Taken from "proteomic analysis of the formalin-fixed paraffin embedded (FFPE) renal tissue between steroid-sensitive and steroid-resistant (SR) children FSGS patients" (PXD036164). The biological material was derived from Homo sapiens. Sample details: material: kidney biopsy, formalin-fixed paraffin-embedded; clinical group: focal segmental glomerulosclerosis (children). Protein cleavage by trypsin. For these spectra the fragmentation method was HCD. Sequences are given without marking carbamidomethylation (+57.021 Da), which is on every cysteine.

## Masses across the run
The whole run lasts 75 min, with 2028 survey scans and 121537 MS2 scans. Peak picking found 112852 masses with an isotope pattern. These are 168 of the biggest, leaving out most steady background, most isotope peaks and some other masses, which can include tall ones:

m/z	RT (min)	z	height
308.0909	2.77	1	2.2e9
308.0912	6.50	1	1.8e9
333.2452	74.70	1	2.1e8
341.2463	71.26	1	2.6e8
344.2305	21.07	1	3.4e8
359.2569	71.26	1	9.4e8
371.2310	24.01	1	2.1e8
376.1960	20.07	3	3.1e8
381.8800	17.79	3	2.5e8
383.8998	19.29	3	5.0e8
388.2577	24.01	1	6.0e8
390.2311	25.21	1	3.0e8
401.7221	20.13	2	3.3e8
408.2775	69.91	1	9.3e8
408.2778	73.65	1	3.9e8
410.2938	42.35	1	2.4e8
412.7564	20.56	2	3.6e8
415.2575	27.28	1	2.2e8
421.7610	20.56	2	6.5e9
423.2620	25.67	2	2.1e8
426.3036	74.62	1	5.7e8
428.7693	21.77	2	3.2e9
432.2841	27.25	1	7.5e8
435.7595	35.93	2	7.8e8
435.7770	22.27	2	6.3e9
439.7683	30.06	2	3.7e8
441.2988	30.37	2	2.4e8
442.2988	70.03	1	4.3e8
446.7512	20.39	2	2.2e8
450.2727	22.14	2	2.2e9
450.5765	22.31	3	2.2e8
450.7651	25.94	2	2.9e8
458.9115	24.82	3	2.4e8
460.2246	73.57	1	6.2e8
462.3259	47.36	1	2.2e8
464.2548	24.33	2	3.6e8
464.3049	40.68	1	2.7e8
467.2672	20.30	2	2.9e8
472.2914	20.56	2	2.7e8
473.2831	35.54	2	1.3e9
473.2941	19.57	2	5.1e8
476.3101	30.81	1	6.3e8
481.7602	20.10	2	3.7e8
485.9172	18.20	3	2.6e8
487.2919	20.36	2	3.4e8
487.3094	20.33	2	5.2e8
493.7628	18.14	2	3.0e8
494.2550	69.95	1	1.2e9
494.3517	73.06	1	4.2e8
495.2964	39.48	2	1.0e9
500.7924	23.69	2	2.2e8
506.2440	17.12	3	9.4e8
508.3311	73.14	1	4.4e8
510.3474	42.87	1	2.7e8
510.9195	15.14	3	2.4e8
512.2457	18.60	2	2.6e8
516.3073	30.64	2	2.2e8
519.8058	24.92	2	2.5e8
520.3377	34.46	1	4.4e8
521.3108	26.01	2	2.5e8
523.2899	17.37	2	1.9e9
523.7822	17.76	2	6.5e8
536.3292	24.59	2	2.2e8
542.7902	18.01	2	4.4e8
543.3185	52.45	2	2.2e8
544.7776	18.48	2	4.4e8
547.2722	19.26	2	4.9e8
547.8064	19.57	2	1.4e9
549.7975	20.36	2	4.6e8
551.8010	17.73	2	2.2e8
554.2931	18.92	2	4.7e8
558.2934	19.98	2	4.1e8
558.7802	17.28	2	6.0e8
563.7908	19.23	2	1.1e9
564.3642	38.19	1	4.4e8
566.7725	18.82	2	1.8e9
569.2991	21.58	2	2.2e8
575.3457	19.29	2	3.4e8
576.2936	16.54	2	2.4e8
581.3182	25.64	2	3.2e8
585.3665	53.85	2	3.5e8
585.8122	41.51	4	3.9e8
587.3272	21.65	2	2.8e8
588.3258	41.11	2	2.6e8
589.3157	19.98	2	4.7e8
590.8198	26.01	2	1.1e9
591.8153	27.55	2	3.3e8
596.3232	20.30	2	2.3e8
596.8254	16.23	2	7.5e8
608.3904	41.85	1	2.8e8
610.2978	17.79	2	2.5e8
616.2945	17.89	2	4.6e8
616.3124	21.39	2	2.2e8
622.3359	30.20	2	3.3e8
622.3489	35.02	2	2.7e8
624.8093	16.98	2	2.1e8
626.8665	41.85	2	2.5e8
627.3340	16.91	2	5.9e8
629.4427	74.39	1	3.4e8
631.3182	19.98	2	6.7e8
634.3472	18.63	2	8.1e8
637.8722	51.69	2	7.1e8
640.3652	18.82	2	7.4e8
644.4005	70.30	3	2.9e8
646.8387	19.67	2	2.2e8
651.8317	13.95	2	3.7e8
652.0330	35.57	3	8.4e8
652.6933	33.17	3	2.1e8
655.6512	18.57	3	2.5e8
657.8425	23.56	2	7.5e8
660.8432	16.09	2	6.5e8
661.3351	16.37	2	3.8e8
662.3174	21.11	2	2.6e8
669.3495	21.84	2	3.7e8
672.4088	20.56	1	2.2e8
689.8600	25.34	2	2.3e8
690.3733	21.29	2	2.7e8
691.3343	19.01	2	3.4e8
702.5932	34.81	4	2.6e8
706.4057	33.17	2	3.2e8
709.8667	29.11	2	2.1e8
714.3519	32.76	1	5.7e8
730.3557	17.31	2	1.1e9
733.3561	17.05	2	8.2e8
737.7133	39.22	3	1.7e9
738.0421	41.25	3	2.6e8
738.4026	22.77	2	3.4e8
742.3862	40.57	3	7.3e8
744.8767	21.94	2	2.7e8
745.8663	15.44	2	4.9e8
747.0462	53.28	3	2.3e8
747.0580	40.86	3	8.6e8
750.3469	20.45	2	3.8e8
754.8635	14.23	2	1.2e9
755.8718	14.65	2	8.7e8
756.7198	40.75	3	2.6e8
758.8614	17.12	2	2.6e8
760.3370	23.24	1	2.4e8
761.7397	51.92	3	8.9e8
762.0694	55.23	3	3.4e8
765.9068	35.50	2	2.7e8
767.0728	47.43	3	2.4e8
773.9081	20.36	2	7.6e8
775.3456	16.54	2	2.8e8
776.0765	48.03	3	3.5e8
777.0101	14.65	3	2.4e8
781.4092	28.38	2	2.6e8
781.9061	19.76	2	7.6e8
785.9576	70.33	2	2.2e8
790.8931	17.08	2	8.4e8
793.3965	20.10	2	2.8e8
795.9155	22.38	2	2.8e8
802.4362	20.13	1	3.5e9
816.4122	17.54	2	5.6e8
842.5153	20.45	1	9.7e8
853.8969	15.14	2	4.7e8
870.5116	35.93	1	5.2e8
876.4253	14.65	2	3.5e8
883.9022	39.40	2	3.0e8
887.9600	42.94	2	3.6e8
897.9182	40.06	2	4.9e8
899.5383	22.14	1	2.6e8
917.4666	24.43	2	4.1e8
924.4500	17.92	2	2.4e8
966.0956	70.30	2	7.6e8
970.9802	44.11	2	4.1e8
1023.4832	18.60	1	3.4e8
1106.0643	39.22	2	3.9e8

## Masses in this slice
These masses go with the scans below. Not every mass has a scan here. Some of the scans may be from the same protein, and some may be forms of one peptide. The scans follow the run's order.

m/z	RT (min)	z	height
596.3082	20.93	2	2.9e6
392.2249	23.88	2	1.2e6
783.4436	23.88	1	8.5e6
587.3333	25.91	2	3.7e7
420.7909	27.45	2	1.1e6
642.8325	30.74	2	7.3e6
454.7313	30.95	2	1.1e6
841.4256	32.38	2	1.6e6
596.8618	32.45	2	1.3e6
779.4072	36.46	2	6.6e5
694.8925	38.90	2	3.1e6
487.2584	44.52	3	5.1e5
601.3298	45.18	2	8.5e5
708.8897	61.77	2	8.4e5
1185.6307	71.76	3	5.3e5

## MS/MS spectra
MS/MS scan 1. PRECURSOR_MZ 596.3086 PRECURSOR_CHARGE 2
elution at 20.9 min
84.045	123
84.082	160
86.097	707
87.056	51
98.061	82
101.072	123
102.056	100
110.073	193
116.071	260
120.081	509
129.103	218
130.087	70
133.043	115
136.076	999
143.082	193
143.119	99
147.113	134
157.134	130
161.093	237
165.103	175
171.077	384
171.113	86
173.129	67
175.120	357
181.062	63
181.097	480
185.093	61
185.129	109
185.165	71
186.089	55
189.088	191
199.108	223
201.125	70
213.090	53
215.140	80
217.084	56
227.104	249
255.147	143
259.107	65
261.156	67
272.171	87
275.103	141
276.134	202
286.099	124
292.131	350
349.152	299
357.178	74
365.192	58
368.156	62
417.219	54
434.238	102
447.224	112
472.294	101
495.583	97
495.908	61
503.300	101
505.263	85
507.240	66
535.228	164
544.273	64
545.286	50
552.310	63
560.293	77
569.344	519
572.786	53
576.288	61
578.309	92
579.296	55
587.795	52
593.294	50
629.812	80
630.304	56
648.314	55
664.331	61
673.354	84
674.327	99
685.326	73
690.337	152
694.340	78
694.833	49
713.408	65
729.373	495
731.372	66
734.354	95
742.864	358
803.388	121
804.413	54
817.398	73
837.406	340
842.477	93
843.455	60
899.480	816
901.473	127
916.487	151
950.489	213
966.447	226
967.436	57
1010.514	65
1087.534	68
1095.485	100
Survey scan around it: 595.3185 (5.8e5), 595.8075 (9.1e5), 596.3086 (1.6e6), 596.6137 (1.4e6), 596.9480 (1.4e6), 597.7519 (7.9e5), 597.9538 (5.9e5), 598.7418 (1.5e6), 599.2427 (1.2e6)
Annotation:
| m/z | ion |
|---|---|
| 147.113 | y1 |
| 261.156 | y2 |
| 447.224 | y4 |
| 817.398 | y7 |
| 916.487 | y8 |
| 276.134 | b2 |
| 129.103 | y1-18 |
| 130.087 | y1-17 |
| 259.107 | b2-17 |
| 587.795 | p-17^2+ |
| 84.045 | immonium E-18 |
| 84.082 | immonium K-17 |
| 86.097 | immonium L/I |
| 87.056 | immonium N |
| 101.072 | immonium Q |
| 102.056 | immonium E |
| 120.081 | immonium F |
Best hit: FQVEQIGENK (prob. 0.75)

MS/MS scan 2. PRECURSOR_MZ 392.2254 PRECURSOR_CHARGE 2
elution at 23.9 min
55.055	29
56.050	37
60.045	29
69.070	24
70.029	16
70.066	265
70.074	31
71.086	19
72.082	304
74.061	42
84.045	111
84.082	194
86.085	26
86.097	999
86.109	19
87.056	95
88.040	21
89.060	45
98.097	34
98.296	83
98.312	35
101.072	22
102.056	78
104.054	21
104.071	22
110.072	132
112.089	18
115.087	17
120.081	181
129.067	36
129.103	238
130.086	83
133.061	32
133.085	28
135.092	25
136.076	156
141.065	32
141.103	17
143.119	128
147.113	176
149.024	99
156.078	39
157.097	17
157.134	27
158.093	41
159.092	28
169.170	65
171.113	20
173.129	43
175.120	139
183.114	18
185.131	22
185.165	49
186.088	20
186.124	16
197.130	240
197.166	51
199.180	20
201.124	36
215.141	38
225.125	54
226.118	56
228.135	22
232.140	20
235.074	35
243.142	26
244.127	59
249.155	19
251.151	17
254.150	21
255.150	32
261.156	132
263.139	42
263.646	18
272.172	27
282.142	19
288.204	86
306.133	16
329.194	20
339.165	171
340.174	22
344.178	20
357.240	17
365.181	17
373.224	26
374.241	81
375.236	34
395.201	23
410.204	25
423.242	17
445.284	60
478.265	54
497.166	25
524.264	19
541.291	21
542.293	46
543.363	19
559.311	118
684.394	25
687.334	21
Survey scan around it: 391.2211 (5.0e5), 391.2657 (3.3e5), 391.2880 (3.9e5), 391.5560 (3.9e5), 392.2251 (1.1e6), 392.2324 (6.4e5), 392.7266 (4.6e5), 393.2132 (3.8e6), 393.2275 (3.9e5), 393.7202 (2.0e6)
Annotation:
| m/z | ion |
|---|---|
| 147.113 | y1 |
| 261.156 | y2 |
| 374.241 | y3 |
| 445.284 | y4 |
| 225.125 | b2 |
| 339.165 | b3 |
| 410.204 | b4 |
| 129.103 | y1-18 |
| 130.086 | y1-17 |
| 244.127 | y2-17 |
| 542.293 | y5-17 |
| 84.045 | a1 |
| 197.130 | a2 |
| 84.082 | immonium K-17 |
| 86.097 | immonium L/I |
| 87.056 | immonium N |
| 101.072 | immonium Q |
Best hit: [-17.0265]-QLNALNK (prob. 0.99)

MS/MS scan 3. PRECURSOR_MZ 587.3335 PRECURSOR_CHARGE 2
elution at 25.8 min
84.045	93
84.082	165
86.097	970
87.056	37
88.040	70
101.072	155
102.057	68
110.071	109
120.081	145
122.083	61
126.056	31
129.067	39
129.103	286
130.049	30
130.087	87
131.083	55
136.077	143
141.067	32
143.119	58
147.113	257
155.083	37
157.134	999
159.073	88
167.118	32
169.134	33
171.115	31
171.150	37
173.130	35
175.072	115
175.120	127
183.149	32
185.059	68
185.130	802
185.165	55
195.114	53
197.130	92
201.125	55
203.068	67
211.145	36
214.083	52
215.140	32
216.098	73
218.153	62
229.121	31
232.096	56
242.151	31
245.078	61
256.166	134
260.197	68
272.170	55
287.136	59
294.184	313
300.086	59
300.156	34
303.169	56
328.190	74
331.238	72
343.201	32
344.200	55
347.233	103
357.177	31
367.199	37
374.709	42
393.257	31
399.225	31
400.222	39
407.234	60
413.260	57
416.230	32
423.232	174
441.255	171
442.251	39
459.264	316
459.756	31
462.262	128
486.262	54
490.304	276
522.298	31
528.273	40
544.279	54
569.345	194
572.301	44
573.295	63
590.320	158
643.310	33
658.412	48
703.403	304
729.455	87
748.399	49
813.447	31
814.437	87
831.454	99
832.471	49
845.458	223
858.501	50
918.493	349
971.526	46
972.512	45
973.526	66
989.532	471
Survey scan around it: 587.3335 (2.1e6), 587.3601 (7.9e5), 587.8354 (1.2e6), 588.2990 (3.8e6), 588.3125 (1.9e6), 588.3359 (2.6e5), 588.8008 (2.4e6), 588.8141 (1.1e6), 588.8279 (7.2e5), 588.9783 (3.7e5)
Annotation:
| m/z | ion |
|---|---|
| 147.113 | y1 |
| 260.197 | y2 |
| 347.233 | y3 |
| 462.262 | y4 |
| 590.320 | y5 |
| 703.403 | y6 |
| 831.454 | y7 |
| 416.230 | y7^2+ |
| 918.493 | y8 |
| 459.756 | y8^2+ |
| 989.532 | y9 |
| 185.130 | b2 |
| 256.166 | b3 |
| 343.201 | b4 |
| 129.103 | y1-18 |
| 130.087 | y1-17 |
| 572.301 | y5-18 |
| 573.295 | y5-17 |
| 813.447 | y7-18 |
| 814.437 | y7-17 |
| 407.234 | y7-18^2+ |
| 971.526 | y9-18 |
| 972.512 | y9-17 |
| 486.262 | y9-18^2+ |
| 167.118 | b2-18 |
| 157.134 | a2 |
| 173.130 | internal SL-28 |
| 201.125 | internal SL |
| 216.098 | internal SQ |
| 242.151 | internal QL |
| 287.136 | internal ASQ |
| 357.177 | internal LQD |
| 400.222 | internal LASQ |
| 84.045 | immonium Q-17 |
| 84.082 | immonium K-17 |
| 86.097 | immonium L/I |
| 88.040 | immonium D |
| 101.072 | immonium Q |
Best hit: ALASQLQDSLK (prob. 0.99)
Apparently also in the isolation window: DSDEADLVLAK (2+, m/z 588.30): b2 203.068, y2 218.153, y3 331.238, y6 658.412, y7 729.455, y8 858.501, y9 973.526

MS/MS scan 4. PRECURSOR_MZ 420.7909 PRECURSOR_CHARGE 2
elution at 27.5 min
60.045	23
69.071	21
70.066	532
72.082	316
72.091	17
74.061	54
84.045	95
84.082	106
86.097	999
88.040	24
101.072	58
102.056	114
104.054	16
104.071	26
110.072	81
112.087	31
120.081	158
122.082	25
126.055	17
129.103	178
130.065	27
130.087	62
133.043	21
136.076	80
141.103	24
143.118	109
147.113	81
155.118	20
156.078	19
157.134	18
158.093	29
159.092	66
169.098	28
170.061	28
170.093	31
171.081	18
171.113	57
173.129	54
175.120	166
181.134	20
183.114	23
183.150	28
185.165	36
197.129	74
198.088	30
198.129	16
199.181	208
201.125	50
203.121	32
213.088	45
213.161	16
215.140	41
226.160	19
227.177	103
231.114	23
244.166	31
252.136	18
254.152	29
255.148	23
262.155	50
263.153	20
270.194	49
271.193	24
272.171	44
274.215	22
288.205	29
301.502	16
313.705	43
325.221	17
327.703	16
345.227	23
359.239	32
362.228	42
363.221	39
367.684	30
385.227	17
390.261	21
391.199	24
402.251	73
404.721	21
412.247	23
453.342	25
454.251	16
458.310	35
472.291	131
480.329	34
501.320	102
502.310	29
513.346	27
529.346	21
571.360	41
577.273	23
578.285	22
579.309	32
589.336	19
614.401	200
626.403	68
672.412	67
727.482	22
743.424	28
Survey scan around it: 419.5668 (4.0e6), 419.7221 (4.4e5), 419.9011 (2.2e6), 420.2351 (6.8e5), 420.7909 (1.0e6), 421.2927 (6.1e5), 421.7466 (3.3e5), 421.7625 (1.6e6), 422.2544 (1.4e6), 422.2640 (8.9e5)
Annotation:
| m/z | ion |
|---|---|
| 175.120 | y1 |
| 402.251 | y3 |
| 501.320 | y4 |
| 614.401 | y5 |
| 727.482 | y6 |
| 227.177 | b2 |
| 158.093 | y1-17 |
| 385.227 | y3-17 |
| 325.221 | b6-17^2+ |
| 199.181 | a2 |
| 72.082 | immonium V |
| 86.097 | immonium L/I |
| 112.087 | immonium R-17 |
Best hit: ILLVAK[+27.9949]R (prob. 0.70)

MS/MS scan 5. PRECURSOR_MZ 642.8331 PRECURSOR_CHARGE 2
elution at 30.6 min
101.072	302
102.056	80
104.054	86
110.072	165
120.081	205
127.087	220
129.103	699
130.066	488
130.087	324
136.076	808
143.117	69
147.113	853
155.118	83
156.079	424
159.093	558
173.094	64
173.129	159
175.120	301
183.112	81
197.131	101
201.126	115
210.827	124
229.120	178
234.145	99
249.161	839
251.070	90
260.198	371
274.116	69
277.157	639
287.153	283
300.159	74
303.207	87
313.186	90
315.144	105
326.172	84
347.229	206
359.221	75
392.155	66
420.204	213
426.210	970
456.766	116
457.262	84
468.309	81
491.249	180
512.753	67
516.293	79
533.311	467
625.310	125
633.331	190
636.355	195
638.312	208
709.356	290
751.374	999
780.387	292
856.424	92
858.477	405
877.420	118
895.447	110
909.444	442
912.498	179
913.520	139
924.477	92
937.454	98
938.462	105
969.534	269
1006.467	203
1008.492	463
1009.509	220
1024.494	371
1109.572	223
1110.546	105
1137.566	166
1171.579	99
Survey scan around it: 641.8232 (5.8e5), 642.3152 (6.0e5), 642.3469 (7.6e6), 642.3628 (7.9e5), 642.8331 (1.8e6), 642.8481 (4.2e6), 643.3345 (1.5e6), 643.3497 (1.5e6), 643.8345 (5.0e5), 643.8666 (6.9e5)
Annotation:
| m/z | ion |
|---|---|
| 147.113 | y1 |
| 234.145 | y2 |
| 420.204 | y4 |
| 491.249 | y5 |
| 638.312 | y6 |
| 709.356 | y7 |
| 780.387 | y8 |
| 909.444 | y9 |
| 1008.492 | y10 |
| 1171.579 | y11 |
| 277.157 | b2 |
| 129.103 | y1-18 |
| 130.087 | y1-17 |
| 249.161 | a2 |
| 300.159 | internal VEA |
| 102.056 | immonium E |
| 120.081 | immonium F |
| 136.076 | immonium Y |
Best hit: LYVEAAFAGESK (prob. 0.99)

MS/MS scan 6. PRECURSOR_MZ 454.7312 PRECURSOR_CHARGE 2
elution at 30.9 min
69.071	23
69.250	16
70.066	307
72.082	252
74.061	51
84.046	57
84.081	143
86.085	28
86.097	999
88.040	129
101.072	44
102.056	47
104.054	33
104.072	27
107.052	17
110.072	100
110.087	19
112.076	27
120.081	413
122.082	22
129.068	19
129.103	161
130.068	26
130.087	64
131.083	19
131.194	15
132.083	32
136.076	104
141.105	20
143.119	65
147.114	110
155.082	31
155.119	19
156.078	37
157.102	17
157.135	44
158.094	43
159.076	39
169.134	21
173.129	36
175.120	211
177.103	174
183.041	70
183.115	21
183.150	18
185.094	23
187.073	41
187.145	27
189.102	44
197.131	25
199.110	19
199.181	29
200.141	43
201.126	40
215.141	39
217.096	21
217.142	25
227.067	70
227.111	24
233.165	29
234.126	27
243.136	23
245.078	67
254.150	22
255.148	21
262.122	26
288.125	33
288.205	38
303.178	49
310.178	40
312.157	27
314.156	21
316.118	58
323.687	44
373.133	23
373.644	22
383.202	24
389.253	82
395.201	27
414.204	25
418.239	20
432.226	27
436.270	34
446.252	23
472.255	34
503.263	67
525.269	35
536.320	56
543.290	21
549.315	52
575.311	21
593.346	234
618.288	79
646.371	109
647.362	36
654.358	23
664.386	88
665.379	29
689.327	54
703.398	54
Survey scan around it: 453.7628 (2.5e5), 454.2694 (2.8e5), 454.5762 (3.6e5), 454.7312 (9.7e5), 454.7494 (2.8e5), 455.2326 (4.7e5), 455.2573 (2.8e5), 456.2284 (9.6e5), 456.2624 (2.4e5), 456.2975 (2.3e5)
Annotation:
| m/z | ion |
|---|---|
| 175.120 | y1 |
| 288.205 | y2 |
| 389.253 | y3 |
| 536.320 | y4 |
| 593.346 | y5 |
| 664.386 | y6 |
| 245.078 | b2 |
| 316.118 | b3 |
| 373.133 | b4 |
| 158.094 | y1-17 |
| 646.371 | y6-18 |
| 647.362 | y6-17 |
| 323.687 | y6-18^2+ |
| 227.067 | b2-18 |
| 102.056 | a1 |
| 288.125 | a3 |
| 101.072 | internal AG-28 |
| 129.068 | internal AG |
| 159.076 | internal DA-28 |
| 187.073 | internal DA |
| 187.145 | internal TL-28 |
| 197.131 | internal TL-18 |
| 215.141 | internal TL |
| 74.061 | immonium T |
| 86.097 | immonium L/I |
| 88.040 | immonium D |
| 120.081 | immonium F |
Best hit: [+27.9949]-TDAGFTLR (prob. 0.85)

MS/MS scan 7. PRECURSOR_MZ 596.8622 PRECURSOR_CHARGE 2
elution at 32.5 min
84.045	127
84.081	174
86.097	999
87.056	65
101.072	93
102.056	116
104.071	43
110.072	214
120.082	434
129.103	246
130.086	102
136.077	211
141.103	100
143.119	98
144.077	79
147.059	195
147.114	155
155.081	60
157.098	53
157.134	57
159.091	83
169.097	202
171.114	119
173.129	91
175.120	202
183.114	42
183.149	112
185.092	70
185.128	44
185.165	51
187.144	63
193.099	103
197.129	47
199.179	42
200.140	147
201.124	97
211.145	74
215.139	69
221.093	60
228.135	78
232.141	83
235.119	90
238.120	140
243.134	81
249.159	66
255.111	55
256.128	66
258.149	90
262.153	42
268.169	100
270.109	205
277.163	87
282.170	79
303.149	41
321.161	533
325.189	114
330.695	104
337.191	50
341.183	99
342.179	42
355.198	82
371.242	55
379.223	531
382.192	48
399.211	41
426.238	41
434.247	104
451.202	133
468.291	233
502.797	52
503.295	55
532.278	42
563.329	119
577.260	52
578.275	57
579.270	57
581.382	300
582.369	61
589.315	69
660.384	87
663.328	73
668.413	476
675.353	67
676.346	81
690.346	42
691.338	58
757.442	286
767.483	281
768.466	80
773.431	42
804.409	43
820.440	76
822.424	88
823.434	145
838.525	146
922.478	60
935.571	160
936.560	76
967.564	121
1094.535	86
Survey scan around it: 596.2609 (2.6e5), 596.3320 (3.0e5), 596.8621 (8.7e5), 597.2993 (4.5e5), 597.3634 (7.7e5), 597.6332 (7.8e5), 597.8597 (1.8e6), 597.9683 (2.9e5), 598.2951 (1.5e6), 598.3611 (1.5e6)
Annotation:
| m/z | ion |
|---|---|
| 175.120 | y1 |
| 371.242 | y3 |
| 581.382 | y5 |
| 668.413 | y6 |
| 767.483 | y7 |
| 838.525 | y8 |
| 935.571 | y9 |
| 468.291 | y9^2+ |
| 171.114 | b2 |
| 258.149 | b3 |
| 355.198 | b4 |
| 426.238 | b5 |
| 502.797 | y10-18^2+ |
| 503.295 | y10-17^2+ |
| 337.191 | b4-18 |
| 143.119 | a2 |
| 268.169 | internal PAV |
| 86.097 | immonium L/I |
Best hit: LGSPAVSPLPVR (prob. 0.99)

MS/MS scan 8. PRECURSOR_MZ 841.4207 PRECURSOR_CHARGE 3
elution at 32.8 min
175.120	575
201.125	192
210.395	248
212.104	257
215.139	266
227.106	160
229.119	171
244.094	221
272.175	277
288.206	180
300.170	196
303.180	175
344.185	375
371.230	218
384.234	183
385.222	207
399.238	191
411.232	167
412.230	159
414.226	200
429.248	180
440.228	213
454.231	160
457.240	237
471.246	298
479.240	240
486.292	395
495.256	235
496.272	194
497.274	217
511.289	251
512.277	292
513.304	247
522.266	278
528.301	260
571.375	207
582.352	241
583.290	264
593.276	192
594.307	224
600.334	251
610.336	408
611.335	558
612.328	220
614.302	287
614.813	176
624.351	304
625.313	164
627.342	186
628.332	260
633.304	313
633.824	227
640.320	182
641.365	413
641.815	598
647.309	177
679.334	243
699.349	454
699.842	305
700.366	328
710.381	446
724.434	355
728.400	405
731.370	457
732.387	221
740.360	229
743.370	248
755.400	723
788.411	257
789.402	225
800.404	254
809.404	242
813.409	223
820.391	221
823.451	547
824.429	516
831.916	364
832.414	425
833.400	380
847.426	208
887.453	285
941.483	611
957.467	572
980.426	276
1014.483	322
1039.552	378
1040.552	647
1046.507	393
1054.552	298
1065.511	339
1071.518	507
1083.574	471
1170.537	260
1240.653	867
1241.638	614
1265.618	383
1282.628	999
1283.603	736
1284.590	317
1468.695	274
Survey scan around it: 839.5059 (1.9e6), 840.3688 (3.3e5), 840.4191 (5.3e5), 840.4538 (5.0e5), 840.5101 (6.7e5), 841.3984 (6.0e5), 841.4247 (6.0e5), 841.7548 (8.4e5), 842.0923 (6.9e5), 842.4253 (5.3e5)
Annotation:
| m/z | ion |
|---|---|
| 175.120 | y1 |
| 288.206 | y2 |
| 731.370 | y6 |
| 957.467 | y8 |
| 479.240 | y8^2+ |
| 1014.483 | y9 |
| 1071.518 | y10 |
| 593.276 | y11^2+ |
| 641.815 | y12^2+ |
| 1468.695 | y14 |
| 371.230 | b3 |
| 513.304 | b5 |
| 641.365 | b6 |
| 755.400 | b7 |
| 941.483 | b8 |
| 471.246 | b8^2+ |
| 1054.552 | b9 |
| 1240.653 | b11 |
| 831.916 | b16^2+ |
| 399.238 | y3-17 |
| 496.272 | b5-17 |
| 212.104 | internal GGP |
| 832.414 | b16^2+ iso1 |
Best hit: K[+14.0157]IDAAQNWLADPNGGPEGEEQIR (prob. 0.70); or KID[+14.0157]AAQNWLADPNGGPEGEEQIR (prob. 0.15)

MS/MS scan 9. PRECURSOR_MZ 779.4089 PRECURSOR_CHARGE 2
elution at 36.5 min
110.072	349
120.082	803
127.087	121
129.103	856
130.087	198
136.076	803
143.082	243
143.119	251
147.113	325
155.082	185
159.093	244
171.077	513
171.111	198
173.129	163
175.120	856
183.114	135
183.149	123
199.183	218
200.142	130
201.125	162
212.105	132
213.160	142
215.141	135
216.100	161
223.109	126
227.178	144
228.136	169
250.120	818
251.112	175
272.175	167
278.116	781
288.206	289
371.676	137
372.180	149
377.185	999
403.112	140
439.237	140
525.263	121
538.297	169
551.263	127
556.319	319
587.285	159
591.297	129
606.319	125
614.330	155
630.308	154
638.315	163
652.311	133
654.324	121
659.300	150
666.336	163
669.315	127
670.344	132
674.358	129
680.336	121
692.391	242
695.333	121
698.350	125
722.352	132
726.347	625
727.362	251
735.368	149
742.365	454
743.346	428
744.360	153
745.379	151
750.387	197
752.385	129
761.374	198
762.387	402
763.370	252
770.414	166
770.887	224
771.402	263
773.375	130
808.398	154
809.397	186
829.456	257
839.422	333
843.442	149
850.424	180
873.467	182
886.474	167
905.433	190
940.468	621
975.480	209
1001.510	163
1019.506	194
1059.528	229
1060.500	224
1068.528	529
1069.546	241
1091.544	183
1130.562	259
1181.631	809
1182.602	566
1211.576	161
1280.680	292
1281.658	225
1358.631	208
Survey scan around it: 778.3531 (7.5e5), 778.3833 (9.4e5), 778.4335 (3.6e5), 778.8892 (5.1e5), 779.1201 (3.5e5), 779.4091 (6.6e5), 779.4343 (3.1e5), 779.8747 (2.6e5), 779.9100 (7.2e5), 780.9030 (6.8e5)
Annotation: nothing assigned
Best hit: no confident match

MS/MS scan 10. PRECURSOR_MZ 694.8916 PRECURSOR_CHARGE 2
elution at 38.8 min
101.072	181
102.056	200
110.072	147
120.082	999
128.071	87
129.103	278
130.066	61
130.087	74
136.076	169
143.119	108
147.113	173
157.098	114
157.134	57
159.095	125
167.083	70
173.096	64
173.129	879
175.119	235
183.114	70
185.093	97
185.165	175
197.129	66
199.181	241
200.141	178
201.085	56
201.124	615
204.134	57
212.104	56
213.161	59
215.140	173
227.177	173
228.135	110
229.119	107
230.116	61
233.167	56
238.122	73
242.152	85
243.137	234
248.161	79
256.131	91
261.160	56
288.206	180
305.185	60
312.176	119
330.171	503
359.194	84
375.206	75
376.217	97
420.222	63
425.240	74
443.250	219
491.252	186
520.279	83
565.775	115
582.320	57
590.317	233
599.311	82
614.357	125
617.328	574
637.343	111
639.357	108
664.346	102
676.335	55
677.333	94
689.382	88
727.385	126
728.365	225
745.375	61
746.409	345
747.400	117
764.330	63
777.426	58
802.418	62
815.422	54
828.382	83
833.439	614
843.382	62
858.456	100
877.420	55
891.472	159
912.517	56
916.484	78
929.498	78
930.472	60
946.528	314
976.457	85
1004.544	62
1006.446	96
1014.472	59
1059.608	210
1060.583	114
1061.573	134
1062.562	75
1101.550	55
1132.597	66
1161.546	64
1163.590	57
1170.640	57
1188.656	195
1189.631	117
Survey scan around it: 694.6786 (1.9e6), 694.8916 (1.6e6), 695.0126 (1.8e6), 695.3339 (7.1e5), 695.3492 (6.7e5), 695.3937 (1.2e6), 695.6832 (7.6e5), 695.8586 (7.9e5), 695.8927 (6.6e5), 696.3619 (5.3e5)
Annotation:
| m/z | ion |
|---|---|
| 147.113 | y1 |
| 248.161 | y2 |
| 376.217 | y3 |
| 491.252 | y4 |
| 590.317 | y5 |
| 689.382 | y6 |
| 746.409 | y7 |
| 833.439 | y8 |
| 946.528 | y9 |
| 1059.608 | y10 |
| 1188.656 | y11 |
| 201.124 | b2 |
| 330.171 | b3 |
| 443.250 | b4 |
| 129.103 | y1-18 |
| 130.087 | y1-17 |
| 359.194 | y3-17 |
| 815.422 | y8-18 |
| 929.498 | y9-17 |
| 1170.640 | y11-18 |
| 183.114 | b2-18 |
| 425.240 | b4-18 |
| 173.129 | a2 |
| 101.072 | immonium Q |
| 102.056 | immonium E |
Best hit: TVELLSGVVDQTK (prob. 0.99)

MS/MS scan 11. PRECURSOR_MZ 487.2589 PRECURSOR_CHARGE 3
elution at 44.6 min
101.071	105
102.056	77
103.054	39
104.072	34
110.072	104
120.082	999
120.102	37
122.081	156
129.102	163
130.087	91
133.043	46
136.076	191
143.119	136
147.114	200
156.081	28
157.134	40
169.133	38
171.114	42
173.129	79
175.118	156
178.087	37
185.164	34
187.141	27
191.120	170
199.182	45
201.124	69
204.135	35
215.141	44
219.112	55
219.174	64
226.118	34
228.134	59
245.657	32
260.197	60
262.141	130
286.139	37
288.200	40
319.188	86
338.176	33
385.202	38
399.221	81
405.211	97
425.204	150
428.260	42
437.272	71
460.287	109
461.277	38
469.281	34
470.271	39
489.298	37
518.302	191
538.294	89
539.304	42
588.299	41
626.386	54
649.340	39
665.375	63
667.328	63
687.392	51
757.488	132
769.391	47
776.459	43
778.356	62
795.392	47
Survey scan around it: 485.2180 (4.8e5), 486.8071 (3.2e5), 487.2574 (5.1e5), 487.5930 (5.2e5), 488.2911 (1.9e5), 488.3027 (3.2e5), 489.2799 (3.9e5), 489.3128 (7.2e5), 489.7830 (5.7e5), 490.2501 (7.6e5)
Annotation:
| m/z | ion |
|---|---|
| 147.114 | y1 |
| 262.141 | y2 |
| 425.204 | y3 |
| 538.294 | y4 |
| 667.328 | y5 |
| 795.392 | y6 |
| 405.211 | b3 |
| 518.302 | b4 |
| 665.375 | b5 |
| 129.102 | y1-18 |
| 130.087 | y1-17 |
| 778.356 | y6-17 |
| 101.071 | immonium Q |
| 102.056 | immonium E |
| 120.082 | immonium F |
| 136.076 | immonium Y |
Best hit: FK[+14.0157]DIFQEIYDK (prob. 0.70); or FKD[+14.0157]IFQEIYDK (prob. 0.15)

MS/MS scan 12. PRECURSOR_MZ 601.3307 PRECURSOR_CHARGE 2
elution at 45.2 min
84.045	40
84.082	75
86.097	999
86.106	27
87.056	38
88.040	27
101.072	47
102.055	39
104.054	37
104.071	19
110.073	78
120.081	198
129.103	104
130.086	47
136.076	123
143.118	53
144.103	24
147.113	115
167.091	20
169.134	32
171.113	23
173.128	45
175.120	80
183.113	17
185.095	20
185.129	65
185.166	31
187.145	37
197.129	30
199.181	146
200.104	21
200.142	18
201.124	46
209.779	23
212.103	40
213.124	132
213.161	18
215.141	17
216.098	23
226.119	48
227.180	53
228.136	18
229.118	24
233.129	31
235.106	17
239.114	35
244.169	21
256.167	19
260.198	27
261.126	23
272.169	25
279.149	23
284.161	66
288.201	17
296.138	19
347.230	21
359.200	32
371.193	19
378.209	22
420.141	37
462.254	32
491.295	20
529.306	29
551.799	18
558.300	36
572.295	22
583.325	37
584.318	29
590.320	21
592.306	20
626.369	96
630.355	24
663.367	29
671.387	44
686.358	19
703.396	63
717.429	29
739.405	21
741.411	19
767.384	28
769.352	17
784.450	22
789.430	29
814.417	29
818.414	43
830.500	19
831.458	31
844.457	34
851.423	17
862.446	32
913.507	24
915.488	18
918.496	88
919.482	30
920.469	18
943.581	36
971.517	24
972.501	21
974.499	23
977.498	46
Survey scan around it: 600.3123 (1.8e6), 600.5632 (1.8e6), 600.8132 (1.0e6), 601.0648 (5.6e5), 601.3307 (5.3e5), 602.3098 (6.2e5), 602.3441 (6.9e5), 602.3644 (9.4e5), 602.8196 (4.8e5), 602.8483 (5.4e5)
Compared with scan 3, this peptide measures about 27.99 Da heavier. Shared peaks include that scan's y1, y2, y3, y4, y5, y6, y7 and y8. Shifted by that mass: scan 3's b2 to 213.124, b3 to 284.161, b4 to 371.193.
Annotation:
| m/z | ion |
|---|---|
| 147.113 | y1 |
| 260.198 | y2 |
| 347.230 | y3 |
| 462.254 | y4 |
| 590.320 | y5 |
| 703.396 | y6 |
| 831.458 | y7 |
| 918.496 | y8 |
| 213.124 | b2 |
| 284.161 | b3 |
| 371.193 | b4 |
| 129.103 | y1-18 |
| 130.086 | y1-17 |
| 572.295 | y5-18 |
| 971.517 | y9-18 |
| 972.501 | y9-17 |
| 185.129 | a2 |
| 256.167 | a3 |
| 84.045 | immonium Q-17 |
| 84.082 | immonium K-17 |
| 86.097 | immonium L/I |
| 88.040 | immonium D |
| 101.072 | immonium Q |
Best hit: [+27.9949]-ALASQLQDSLK (prob. 0.85)

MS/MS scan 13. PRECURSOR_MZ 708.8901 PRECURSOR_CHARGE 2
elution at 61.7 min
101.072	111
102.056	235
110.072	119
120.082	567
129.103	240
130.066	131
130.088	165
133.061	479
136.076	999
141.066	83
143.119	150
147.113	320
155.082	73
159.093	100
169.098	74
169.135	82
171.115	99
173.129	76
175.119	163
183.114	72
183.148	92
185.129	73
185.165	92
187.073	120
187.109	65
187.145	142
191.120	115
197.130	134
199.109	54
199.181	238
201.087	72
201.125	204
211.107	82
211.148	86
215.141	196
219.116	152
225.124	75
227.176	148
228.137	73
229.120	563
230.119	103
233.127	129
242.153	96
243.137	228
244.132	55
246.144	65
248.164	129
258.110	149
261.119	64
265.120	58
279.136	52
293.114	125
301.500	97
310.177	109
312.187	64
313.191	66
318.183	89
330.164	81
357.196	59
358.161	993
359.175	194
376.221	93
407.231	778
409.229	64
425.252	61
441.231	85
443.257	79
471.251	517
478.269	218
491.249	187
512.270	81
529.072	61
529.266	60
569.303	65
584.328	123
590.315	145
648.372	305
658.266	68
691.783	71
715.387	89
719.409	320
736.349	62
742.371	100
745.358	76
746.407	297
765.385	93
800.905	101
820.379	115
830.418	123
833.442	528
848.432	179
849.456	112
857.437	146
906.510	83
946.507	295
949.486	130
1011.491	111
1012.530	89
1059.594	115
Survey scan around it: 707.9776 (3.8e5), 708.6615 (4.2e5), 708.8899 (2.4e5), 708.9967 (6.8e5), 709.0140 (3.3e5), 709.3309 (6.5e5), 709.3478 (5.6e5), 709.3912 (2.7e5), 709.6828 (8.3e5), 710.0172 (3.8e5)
Against scan 10, this peptide measures about 28.00 Da heavier. Recurring here: that scan's y2, y3, y4, y5, y7, y8, y9 and y10. Shifted by that mass: scan 10's b2 to 229.120, b3 to 358.161, b4 to 471.251.
Annotation:
| m/z | ion |
|---|---|
| 147.113 | y1 |
| 248.164 | y2 |
| 376.221 | y3 |
| 491.249 | y4 |
| 590.315 | y5 |
| 746.407 | y7 |
| 833.442 | y8 |
| 946.507 | y9 |
| 1059.594 | y10 |
| 229.120 | b2 |
| 358.161 | b3 |
| 471.251 | b4 |
| 584.328 | b5 |
| 129.103 | y1-18 |
| 130.088 | y1-17 |
| 211.107 | b2-18 |
| 102.056 | a1 |
| 201.125 | a2 |
| 330.164 | a3 |
| 244.132 | internal SGV |
| 101.072 | immonium Q |
Best hit: [+27.9949]-TVELLSGVVDQTK (prob. 0.90)

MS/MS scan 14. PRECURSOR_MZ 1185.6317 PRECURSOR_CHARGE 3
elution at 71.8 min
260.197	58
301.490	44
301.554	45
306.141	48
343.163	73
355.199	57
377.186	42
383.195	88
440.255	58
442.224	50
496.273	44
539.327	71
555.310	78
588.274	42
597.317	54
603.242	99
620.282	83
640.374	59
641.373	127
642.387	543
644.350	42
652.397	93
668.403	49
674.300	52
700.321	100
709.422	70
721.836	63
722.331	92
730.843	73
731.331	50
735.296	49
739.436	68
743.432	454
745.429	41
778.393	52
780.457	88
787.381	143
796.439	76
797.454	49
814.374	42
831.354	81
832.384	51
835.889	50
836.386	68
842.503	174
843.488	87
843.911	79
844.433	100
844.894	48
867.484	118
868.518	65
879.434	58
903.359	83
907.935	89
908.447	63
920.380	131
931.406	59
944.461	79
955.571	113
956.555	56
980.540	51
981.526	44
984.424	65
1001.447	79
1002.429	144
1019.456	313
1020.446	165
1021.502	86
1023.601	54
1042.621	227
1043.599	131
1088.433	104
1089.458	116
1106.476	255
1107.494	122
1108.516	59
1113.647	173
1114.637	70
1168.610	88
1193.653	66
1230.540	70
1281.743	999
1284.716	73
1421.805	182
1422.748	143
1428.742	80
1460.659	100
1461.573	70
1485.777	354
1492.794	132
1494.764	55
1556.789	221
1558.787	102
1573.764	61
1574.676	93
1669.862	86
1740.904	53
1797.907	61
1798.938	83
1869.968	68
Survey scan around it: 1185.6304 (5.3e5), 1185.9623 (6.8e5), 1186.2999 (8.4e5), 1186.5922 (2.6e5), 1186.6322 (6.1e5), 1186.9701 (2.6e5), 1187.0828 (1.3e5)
Annotation:
| m/z | ion |
|---|---|
| 260.197 | y2 |
| 642.387 | y6 |
| 743.432 | y7 |
| 842.503 | y8 |
| 955.571 | y9 |
| 1042.621 | y10 |
| 1113.647 | y11 |
| 1281.743 | y13 |
| 641.373 | y13^2+ |
| 1485.777 | y15 |
| 306.141 | b3 |
| 377.186 | b4 |
| 735.296 | b7 |
| 920.380 | b9 |
| 1019.456 | b10 |
| 1106.476 | b11 |
| 1460.659 | b15 |
| 1573.764 | b16 |
| 1421.805 | y15-64 |
| 603.242 | b6-17 |
| 903.359 | b9-17 |
| 1001.447 | b10-18 |
| 1002.429 | b10-17 |
| 1089.458 | b11-17 |
| 355.199 | internal PGSL |
| 383.195 | internal PADV |
Best hit: ASFANEDGQVSPGSLLLAGAIAGM[+15.9949]PAASLVTPADVIK (prob. 0.90)

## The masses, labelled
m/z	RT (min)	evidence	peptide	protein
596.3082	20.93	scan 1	FQVEQIGENK (uncertain)	MACF1, if the peptide is right
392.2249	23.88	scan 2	[-17.0265]-QLNALNK	MACF1 (or a close relative)
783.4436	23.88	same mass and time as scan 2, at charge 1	[-17.0265]-QLNALNK	MACF1 (or a close relative)
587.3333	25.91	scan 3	ALASQLQDSLK	VCL
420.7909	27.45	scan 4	ILLVAK[+27.9949]R (uncertain)	VCL, if the peptide is right
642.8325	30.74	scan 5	LYVEAAFAGESK	MME
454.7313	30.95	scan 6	[+27.9949]-TDAGFTLR	VCL
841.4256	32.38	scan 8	K[+14.0157]IDAAQNWLADPNGGPEGEEQIR (site uncertain)	VCL
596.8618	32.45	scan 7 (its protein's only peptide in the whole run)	LGSPAVSPLPVR	SLC34A1 (rests on one peptide)
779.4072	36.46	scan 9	unassigned	-
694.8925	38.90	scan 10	TVELLSGVVDQTK	SLC25A13
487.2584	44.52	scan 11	FK[+14.0157]DIFQEIYDK (site uncertain)	IDH1
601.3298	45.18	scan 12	[+27.9949]-ALASQLQDSLK	VCL
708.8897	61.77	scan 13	[+27.9949]-TVELLSGVVDQTK	SLC25A13
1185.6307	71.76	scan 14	ASFANEDGQVSPGSLLLAGAIAGM[+15.9949]PAASLVTPADVIK	SLC25A13

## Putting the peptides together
- Scans 3, 6, 8 and 12: 3 peptides of Vinculin (VCL, P18206). These scans cover residues 387-409, 571-581 and 1118-1125 of its 1134 residues. Scan 4 may belong here too.
- Scans 10, 13 and 14: 2 peptides of Electrogenic aspartate/glutamate antiporter SLC25A13, mitochondrial (SLC25A13, Q9UJS0). These scans cover residues 57-69 and 509-545 of its 675 residues.